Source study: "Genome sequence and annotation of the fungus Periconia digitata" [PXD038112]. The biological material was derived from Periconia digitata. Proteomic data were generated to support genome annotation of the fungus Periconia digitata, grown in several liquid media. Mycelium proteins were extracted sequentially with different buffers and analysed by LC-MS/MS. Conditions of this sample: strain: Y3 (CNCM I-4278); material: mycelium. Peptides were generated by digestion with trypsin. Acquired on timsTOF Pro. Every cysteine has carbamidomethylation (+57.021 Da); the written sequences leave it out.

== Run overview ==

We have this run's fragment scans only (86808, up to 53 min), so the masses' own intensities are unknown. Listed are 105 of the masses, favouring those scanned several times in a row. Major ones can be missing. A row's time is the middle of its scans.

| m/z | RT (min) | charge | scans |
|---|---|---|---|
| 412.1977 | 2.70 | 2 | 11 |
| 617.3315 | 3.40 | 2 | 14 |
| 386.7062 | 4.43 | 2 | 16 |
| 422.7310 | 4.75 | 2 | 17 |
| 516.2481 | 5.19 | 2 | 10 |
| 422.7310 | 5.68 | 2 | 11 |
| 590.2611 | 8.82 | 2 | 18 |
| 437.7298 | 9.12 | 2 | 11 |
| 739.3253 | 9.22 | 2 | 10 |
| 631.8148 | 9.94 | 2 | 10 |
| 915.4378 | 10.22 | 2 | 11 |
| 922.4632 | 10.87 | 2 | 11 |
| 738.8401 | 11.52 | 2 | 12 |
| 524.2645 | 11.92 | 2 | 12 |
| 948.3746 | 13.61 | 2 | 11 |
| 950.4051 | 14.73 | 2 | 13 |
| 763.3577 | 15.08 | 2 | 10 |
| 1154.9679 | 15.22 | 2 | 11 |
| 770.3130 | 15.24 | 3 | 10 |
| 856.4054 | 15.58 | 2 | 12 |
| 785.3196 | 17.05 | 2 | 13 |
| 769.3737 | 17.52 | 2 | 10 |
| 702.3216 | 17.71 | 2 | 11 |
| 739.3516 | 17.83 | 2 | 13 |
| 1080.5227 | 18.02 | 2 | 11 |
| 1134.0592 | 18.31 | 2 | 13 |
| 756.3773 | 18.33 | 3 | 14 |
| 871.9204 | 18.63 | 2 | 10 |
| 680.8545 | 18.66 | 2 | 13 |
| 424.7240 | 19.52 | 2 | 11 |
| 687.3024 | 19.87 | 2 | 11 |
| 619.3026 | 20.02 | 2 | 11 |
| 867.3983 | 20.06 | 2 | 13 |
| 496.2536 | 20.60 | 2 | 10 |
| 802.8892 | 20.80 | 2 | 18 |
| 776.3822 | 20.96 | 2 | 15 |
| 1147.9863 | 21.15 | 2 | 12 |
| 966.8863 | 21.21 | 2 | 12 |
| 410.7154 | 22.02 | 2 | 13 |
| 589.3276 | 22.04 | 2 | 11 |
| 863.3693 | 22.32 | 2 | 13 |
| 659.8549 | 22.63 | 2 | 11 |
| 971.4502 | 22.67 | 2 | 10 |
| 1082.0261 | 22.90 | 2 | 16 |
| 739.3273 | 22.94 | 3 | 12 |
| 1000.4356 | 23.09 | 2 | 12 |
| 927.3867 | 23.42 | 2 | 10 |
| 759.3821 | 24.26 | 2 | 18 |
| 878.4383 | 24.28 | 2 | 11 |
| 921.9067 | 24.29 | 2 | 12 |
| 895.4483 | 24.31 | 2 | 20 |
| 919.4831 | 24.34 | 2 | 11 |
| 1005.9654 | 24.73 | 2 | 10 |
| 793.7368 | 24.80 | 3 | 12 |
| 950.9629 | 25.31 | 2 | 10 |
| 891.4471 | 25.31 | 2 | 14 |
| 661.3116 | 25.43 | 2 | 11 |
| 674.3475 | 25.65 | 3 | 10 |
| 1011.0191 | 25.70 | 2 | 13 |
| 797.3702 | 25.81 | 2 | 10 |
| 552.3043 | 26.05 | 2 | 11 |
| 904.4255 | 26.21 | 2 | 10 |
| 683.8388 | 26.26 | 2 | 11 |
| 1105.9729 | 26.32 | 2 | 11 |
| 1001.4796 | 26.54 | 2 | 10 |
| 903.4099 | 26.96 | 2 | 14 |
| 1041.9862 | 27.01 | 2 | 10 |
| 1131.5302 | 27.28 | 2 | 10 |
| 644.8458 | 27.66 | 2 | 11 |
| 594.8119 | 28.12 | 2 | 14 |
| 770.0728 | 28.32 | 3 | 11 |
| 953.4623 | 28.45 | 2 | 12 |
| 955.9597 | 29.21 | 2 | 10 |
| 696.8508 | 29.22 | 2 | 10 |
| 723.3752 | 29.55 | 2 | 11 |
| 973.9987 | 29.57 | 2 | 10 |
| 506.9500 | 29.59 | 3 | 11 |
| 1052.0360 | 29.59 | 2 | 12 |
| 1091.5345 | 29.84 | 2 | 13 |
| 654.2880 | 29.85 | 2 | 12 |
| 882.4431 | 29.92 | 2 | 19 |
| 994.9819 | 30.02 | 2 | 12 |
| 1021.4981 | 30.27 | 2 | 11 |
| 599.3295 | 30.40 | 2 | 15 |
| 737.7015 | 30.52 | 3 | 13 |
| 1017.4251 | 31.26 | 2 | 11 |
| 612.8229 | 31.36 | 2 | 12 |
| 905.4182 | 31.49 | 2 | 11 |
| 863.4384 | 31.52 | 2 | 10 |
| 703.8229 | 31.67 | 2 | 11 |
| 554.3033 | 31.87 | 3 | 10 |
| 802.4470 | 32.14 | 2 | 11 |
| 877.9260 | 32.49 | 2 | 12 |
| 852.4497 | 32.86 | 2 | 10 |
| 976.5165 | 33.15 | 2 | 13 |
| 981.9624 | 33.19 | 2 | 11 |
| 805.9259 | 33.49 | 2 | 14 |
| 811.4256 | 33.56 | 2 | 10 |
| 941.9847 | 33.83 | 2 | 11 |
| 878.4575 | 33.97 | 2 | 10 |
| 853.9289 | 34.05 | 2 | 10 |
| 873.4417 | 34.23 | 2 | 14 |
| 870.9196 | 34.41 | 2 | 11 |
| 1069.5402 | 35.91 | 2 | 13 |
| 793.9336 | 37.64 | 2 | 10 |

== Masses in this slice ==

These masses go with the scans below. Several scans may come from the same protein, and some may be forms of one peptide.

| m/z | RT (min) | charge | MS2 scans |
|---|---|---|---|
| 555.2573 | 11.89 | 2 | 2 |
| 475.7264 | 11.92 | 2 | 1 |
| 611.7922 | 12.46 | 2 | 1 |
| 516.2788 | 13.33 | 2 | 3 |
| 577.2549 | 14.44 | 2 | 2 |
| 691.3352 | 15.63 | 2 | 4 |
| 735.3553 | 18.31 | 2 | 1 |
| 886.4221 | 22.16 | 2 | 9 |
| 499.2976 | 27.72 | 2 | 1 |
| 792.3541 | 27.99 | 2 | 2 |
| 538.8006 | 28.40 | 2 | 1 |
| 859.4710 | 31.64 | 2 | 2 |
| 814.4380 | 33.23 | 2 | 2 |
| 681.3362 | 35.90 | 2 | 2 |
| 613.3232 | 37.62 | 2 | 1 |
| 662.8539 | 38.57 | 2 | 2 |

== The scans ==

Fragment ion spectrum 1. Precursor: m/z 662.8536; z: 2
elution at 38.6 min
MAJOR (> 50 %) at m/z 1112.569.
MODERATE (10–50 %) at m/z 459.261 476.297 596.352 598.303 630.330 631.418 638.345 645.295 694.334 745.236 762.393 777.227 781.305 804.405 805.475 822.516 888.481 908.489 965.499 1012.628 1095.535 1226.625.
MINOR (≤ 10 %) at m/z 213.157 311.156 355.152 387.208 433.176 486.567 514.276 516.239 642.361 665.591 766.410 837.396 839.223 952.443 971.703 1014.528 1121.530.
Putative peptide: VLFGTLDFIDGK, 0.80
Peak labels: b(2) 213.157, y(6) 694.334, y(8) 908.489, y(9) 965.499, y(10)-NH3 1095.535, y(10) 1112.569

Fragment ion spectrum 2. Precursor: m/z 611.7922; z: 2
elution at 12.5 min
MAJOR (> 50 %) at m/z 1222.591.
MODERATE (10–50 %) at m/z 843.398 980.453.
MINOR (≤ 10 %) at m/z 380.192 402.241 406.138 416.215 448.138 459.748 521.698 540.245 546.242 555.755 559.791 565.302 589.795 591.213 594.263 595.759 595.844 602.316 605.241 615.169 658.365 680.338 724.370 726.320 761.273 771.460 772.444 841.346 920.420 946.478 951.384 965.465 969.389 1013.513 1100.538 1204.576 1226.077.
Putative peptide: LEHYDYVGAR, 0.99
Peak labels: b(3) 380.192, y(4) 402.241, y(9)-H2O++ 546.242, y(5) 565.302, y(6) 680.338, y(7) 843.398, b(7) 920.420, y(8) 980.453

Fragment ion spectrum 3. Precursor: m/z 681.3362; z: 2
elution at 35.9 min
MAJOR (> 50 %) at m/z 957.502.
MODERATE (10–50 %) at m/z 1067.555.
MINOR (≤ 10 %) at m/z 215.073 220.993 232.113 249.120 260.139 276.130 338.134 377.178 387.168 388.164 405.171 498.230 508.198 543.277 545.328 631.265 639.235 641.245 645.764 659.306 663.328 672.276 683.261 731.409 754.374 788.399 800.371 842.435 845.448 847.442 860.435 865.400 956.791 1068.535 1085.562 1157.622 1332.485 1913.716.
Putative peptide: EFQPEWDLLGK, 0.99
Peak labels: a(2) 249.120, FQ internal 276.130, a(3) 377.178, b(3)-H2O 387.168, b(3) 405.171, y(9)++ 543.277, y(5) 545.328, b(5) 631.265, y(6) 731.409, PEWDLL internal 754.374, y(7)-H2O 842.435, y(7) 860.435, y(8) 957.502, y(9)-H2O 1067.555, y(9)-NH3 1068.535, y(9) 1085.562

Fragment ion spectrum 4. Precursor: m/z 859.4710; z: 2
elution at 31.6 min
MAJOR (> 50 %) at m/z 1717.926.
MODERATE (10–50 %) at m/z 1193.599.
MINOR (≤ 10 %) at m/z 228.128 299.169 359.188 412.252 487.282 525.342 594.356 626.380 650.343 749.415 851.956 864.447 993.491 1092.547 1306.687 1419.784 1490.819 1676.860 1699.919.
Putative peptide: NLAIITVEDVYKPDK, 0.99
Peak labels: b(3) 299.169, y(3) 359.188, b(4) 412.252, y(4) 487.282, b(5) 525.342, b(6) 626.380, y(5) 650.343, y(6) 749.415, y(7) 864.447, y(8) 993.491, y(9) 1092.547, y(10) 1193.599, y(11) 1306.687, y(12) 1419.784, y(13) 1490.819, p 1717.926

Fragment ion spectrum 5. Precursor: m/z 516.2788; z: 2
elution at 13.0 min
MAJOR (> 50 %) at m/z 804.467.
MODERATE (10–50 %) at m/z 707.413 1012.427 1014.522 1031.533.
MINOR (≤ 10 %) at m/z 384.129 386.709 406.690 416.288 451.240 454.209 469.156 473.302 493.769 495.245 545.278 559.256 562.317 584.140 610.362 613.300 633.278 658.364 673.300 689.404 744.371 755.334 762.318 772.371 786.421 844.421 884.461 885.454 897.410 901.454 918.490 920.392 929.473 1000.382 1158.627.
Putative peptide: (ac)-ANPPHGGVLK, 0.99
Peak labels: y(4) 416.288, y(9)-NH3++ 451.240, y(5) 473.302, PPHGGV internal 545.278, b(5) 559.256, y(6) 610.362, b(7) 673.300, y(7) 707.413, a(8) 744.371, b(8)-NH3 755.334, b(8) 772.371, y(8) 804.467, b(9) 885.454

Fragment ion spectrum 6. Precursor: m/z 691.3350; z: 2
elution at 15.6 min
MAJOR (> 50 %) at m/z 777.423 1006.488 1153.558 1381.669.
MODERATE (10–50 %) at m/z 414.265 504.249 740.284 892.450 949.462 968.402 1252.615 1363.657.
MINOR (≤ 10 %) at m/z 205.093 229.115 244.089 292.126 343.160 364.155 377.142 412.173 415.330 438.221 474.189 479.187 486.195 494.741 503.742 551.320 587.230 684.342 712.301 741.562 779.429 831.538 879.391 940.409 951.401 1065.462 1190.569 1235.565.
Putative peptide: EVFGGDPEHPAVK, 0.99
Peak labels: b(2) 229.115, FGGD internal 377.142, y(4) 414.265, y(8)-NH3++ 438.221, DPEH internal 479.187, y(10)-H2O++ 494.741, y(10)++ 503.742, y(5) 551.320, b(6)-H2O 587.230, y(7) 777.423, y(8) 892.450, a(9) 940.409, y(9) 949.462, b(9) 968.402, y(10) 1006.488, b(10) 1065.462, y(11) 1153.558, b(12) 1235.565, y(12) 1252.615, p 1381.669

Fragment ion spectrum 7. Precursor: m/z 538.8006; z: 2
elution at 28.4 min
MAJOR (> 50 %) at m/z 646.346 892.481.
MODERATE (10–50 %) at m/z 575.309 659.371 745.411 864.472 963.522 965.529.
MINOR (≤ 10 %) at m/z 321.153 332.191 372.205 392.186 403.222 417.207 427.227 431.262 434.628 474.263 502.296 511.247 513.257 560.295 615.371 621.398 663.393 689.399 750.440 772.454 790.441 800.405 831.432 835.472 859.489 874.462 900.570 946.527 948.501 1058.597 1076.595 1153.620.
Putative peptide: IAFVAGELTR, 0.99
Peak labels: b(3) 332.191, b(4) 431.262, b(5) 502.296, y(5) 575.309, y(6) 646.346, y(7) 745.411, y(8)-H2O 874.462, y(8) 892.481, y(9) 963.522, p 1076.595

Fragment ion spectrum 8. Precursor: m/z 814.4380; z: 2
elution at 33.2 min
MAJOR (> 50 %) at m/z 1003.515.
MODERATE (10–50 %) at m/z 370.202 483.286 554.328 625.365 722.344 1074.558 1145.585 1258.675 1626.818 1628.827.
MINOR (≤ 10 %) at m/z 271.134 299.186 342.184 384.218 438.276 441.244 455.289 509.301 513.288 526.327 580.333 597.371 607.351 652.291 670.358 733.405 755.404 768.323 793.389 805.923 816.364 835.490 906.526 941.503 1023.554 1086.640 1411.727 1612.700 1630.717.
Putative peptide: AGAAVIAAPIAPFESSR, 0.90
Peak labels: b(5) 370.202, b(6) 483.286, b(7) 554.328, a(8) 597.371, b(8)-H2O 607.351, b(8) 625.365, y(6) 722.344, y(7) 793.389, p-NH3++ 805.923, b(10) 835.490, b(11) 906.526, y(9) 1003.515, y(10) 1074.558, y(11) 1145.585, y(12) 1258.675

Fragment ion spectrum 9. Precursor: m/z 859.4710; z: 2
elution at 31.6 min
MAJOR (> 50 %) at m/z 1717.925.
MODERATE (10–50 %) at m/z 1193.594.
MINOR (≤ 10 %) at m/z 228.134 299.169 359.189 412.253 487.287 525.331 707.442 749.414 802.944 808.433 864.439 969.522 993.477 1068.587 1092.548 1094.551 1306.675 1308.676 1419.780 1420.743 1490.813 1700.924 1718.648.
Same precursor as scan 4 and at about the same time. Recurring here: that scan's y(6), y(7), y(8), y(9), y(10), y(11), y(12) and y(13).
Putative peptide: NLAIITVEDVYKPDK, 0.99
Peak labels: b(2) 228.134, b(3) 299.169, y(3) 359.189, b(4) 412.253, y(4) 487.287, b(5) 525.331, b(7)-H2O 707.442, y(6) 749.414, y(7) 864.439, b(9) 969.522, y(8) 993.477, b(10) 1068.587, y(9) 1092.548, y(10) 1193.594, y(11) 1306.675, y(12) 1419.780, y(13) 1490.813, p 1717.925

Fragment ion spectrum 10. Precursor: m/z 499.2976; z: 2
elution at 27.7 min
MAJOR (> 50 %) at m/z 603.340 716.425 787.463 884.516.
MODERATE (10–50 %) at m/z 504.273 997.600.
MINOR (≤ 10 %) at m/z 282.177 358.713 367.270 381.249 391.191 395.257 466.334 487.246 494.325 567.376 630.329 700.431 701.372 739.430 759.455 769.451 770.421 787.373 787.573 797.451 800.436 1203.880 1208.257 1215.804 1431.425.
Putative peptide: LPAIVLSER, 0.99
Peak labels: b(3) 282.177, y(6)++ 358.713, a(4) 367.270, PAIV internal 381.249, y(3) 391.191, b(4) 395.257, a(5) 466.334, y(4)-NH3 487.246, b(5) 494.325, y(4) 504.273, y(5) 603.340, y(6) 716.425, y(7)-H2O 769.451, y(7)-NH3 770.421, y(7) 787.463, y(8) 884.516, p 997.600

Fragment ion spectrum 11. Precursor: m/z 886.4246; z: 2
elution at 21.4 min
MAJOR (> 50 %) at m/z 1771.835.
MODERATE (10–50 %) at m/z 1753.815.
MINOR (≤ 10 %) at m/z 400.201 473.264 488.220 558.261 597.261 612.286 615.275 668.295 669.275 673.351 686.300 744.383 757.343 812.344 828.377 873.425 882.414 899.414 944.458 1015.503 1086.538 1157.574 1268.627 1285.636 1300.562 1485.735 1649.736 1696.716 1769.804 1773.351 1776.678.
Putative peptide: QSAAEQAAAAEAEAASAPK, 0.99
Peak labels: y(5) 473.264, b(6)-H2O 597.261, b(6) 615.275, b(7)-H2O 668.295, b(7)-NH3 669.275, y(7) 673.351, b(7) 686.300, y(8) 744.383, b(8) 757.343, b(9) 828.377, y(9) 873.425, b(10) 899.414, y(10) 944.458, y(11) 1015.503, y(12) 1086.538, y(13) 1157.574, y(14)-NH3 1268.627, y(14) 1285.636, y(16) 1485.735, p 1771.835

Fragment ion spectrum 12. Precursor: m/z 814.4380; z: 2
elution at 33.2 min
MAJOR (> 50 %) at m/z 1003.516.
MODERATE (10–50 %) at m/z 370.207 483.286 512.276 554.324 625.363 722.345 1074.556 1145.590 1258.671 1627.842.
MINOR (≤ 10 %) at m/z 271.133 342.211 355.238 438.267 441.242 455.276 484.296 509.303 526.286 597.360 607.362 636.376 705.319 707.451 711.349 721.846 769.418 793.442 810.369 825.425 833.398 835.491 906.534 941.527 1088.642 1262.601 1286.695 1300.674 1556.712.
Same precursor as scan 8 and at about the same time. The peaks in common include scan 8's b(8), b(10), b(11), y(6), y(9), y(10), y(11) and y(12).
Putative peptide: AGAAVIAAPIAPFESSR, 0.90
Peak labels: a(5) 342.211, b(5) 370.207, b(6) 483.286, b(7) 554.324, b(8) 625.363, y(6)-NH3 705.319, y(6) 722.345, b(10) 835.491, b(11) 906.534, y(9) 1003.516, y(10) 1074.556, y(11) 1145.590, y(12) 1258.671

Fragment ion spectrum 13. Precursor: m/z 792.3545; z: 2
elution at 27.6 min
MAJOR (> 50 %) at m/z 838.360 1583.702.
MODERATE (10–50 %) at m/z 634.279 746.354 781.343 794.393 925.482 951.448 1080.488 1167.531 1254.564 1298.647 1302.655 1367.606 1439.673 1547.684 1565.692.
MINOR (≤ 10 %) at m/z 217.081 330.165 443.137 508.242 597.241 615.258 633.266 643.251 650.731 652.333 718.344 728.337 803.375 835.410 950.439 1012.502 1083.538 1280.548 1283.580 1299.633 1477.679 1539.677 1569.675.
Putative peptide: SELSSELGFSQEDR, 0.99
Peak labels: b(2) 217.081, b(3) 330.165, b(6)-H2O 615.258, b(6) 633.266, y(5) 634.279, b(7)-H2O 728.337, b(7) 746.354, y(6) 781.343, b(8) 803.375, y(7) 838.360, b(9) 950.439, y(8) 951.448, y(9) 1080.488, y(10) 1167.531, y(11) 1254.564, p 1583.702

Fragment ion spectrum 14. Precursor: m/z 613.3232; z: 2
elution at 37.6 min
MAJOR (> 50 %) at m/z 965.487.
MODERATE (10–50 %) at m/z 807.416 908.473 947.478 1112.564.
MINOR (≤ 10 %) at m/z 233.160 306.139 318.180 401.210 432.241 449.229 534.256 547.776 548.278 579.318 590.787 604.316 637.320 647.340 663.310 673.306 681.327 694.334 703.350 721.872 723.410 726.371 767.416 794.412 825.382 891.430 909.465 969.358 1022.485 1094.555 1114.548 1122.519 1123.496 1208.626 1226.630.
Putative peptide: LFGTLDFIDGK, 0.99
Peak labels: b(3) 318.180, y(4) 432.241, y(10)-H2O++ 547.776, y(10)-NH3++ 548.278, y(5) 579.318, p-H2O++ 604.316, b(6) 647.340, y(6) 694.334, b(7) 794.412, y(7) 807.416, y(8)-NH3 891.430, y(8) 908.473, y(9)-H2O 947.478, y(9) 965.487, y(10)-H2O 1094.555, y(10) 1112.564

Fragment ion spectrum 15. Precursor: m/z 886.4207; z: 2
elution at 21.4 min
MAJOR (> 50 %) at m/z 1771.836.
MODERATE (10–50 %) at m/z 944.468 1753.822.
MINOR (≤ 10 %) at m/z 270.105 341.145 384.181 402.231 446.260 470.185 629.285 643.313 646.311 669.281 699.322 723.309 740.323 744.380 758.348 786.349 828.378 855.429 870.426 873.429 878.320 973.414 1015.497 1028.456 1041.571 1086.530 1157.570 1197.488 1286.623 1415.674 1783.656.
Same precursor as scan 11 and at about the same time. The peaks in common include that scan's b(9), y(8), y(9), y(10), y(11), y(12) and y(13).
Putative peptide: QSAAEQAAAAEAEAASAPK, 0.90
Peak labels: b(3)-NH3 270.105, b(4)-NH3 341.145, y(4) 402.231, b(5)-NH3 470.185, y(14)++ 643.313, b(7)-NH3 669.281, y(15)-NH3++ 699.322, b(8)-NH3 740.323, y(8) 744.380, b(9) 828.378, y(9) 873.429, y(10) 944.468, y(11) 1015.497, b(11) 1028.456, y(12) 1086.530, y(13) 1157.570, p 1771.836

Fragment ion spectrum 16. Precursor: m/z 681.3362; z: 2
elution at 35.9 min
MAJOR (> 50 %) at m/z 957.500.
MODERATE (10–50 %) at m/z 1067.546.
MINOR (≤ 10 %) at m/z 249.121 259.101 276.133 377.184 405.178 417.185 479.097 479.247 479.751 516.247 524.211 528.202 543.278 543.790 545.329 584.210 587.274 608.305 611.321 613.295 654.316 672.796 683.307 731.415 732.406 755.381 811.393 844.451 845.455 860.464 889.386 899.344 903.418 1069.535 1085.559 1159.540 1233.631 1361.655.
The same precursor as scan 3 and at about the same time. The peaks in common include that scan's b(3), y(5), y(6), y(8), y(9) and y(9)++.
Putative peptide: EFQPEWDLLGK, 0.99
Peak labels: a(2) 249.121, FQ internal 276.133, a(3) 377.184, b(3) 405.178, y(8)++ 479.247, y(9)++ 543.278, y(5) 545.329, y(10)-NH3++ 608.305, y(6) 731.415, y(7) 860.464, y(8) 957.500, y(9)-H2O 1067.546, y(9) 1085.559

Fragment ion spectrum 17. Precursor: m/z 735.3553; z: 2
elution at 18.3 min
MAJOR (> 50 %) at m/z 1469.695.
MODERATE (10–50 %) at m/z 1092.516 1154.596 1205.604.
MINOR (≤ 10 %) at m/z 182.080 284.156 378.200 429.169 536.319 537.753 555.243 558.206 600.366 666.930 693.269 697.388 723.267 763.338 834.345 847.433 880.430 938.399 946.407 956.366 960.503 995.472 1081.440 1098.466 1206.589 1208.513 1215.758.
Putative peptide: TYLPDTDEYKPK, 0.80
Peak labels: b(3) 378.200, y(9)-H2O++ 537.753, PDTDE internal 558.206, y(7) 880.430, y(8) 995.472, y(9) 1092.516, b(9) 1098.466, y(10) 1205.604

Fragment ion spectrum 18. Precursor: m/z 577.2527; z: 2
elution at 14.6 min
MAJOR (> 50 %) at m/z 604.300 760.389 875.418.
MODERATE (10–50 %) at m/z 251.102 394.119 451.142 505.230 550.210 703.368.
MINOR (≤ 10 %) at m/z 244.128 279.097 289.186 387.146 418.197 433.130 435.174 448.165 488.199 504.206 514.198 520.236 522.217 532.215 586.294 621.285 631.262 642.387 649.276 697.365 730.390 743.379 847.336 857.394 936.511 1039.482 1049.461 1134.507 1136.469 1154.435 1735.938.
Putative peptide: DYDGVVSENR, 0.99
Peak labels: a(2) 251.102, b(2) 279.097, b(3) 394.119, y(3) 418.197, b(4)-H2O 433.130, b(4) 451.142, y(4)-NH3 488.199, y(4) 505.230, a(5) 522.217, b(5) 550.210, y(5)-H2O 586.294, y(5) 604.300, a(6) 621.285, b(6)-H2O 631.262, b(6) 649.276, y(6) 703.368, y(7) 760.389, b(8)-H2O 847.336, y(8)-H2O 857.394, y(8) 875.418

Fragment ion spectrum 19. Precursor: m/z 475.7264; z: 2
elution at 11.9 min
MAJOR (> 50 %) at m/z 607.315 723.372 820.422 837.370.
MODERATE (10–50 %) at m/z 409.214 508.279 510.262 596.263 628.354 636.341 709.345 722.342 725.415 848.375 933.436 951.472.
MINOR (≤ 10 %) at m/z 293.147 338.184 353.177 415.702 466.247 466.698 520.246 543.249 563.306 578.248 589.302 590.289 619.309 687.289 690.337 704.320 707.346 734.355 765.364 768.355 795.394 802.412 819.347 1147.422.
Putative peptide: LDDPTYAR, 0.98
Peak labels: y(3) 409.214, y(4) 510.262, y(5)-H2O 589.302, y(5)-NH3 590.289, y(5) 607.315, b(6)-H2O 687.289, y(6) 722.342, y(7)-H2O 819.347, y(7) 837.370

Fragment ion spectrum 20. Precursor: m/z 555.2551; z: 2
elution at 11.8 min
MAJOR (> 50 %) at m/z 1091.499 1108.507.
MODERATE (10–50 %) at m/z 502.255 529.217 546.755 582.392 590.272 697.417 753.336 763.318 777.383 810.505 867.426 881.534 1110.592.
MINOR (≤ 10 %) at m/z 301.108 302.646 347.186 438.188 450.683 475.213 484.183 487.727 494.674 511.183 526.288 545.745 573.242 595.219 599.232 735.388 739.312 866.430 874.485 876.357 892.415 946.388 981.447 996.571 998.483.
Putative peptide: QDLYNEAEK, 0.99
Peak labels: y(3) 347.186, y(5)-NH3 573.242, y(5) 590.272, y(6) 753.336, b(6) 763.318, y(7) 866.430, y(8) 981.447
Looks chimeric with: NDALDPKPIK/2 at m/z 555.81, with b(5) 529.217, y(5) 582.392, y(6) 697.417, y(7) 810.505, y(8) 881.534

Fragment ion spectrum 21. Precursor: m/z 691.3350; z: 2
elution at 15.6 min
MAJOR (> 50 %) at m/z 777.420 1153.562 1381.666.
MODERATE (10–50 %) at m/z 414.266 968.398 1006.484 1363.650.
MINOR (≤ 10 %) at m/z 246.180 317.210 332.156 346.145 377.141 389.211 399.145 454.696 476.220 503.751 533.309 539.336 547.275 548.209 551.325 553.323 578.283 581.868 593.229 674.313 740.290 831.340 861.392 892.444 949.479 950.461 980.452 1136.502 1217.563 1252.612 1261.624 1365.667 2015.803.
Same precursor as scan 6 and at about the same time. The peaks in common include scan 6's y(5), y(7), y(8), y(9), y(10), y(10)++, y(11) and y(12).
Putative peptide: EVFGGDPEHPAVK, 0.99
Peak labels: y(2) 246.180, y(3) 317.210, FGGD internal 377.141, y(7)++ 389.211, GDPE internal 399.145, y(4) 414.266, y(10)++ 503.751, y(5) 551.325, y(7) 777.420, b(8) 831.340, y(8) 892.444, y(9) 949.479, b(9) 968.398, y(10) 1006.484, b(11) 1136.502, y(11) 1153.562, b(12)-H2O 1217.563, y(12) 1252.612, p 1381.666

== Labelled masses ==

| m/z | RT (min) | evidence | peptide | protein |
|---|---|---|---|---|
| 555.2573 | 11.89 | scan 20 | QDLYNEAEK | MET3 |
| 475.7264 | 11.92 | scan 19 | LDDPTYAR | Magnesium transporter protein 1 (A0A9W4UJ91) |
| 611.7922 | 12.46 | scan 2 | LEHYDYVGAR | MET3 |
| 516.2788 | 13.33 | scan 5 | (ac)-ANPPHGGVLK | MET3 |
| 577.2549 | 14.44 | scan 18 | DYDGVVSENR | MET3 |
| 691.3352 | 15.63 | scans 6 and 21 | EVFGGDPEHPAVK | MET3 |
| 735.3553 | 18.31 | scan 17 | TYLPDTDEYKPK (uncertain) | MET3, if the peptide is right |
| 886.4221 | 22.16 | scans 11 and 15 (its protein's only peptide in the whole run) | QSAAEQAAAAEAEAASAPK | Uncharacterized protein (A0A9W4UH37) (rests on one peptide) |
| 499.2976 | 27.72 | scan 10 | LPAIVLSER | MET3 |
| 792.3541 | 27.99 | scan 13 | SELSSELGFSQEDR | MET3 |
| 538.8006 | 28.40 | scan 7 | IAFVAGELTR | MET3 |
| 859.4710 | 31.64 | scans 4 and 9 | NLAIITVEDVYKPDK | MET3 |
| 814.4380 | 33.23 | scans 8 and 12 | AGAAVIAAPIAPFESSR | MET3 |
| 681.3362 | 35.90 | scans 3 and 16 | EFQPEWDLLGK | Magnesium transporter protein 1 (A0A9W4UJ91) |
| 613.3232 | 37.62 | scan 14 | LFGTLDFIDGK | Magnesium transporter protein 1 (A0A9W4UJ91) |
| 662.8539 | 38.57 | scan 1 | VLFGTLDFIDGK (uncertain) | Magnesium transporter protein 1 (A0A9W4UJ91), if the peptide is right |

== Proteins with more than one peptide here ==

- Scans 2, 4, 5, 6, 7, 8, 9, 10, 12, 13, 18, 20 and 21: 10 peptides of Sulfate adenylyltransferase (MET3, A0A9W4UIT9). These scans cover residues 2-11, 22-39, 63-72, 113-127, 133-145, 166-175, 438-451 and 458-484 of its 573 residues. Scan 17 may belong here too.
- Scans 3, 14, 16 and 19: 3 peptides of Magnesium transporter protein 1 (PDIGIT_LOCUS8372, A0A9W4UJ91). These scans cover residues 41-48, 76-86 and 100-110 of its 328 residues. Scan 1 may belong here too.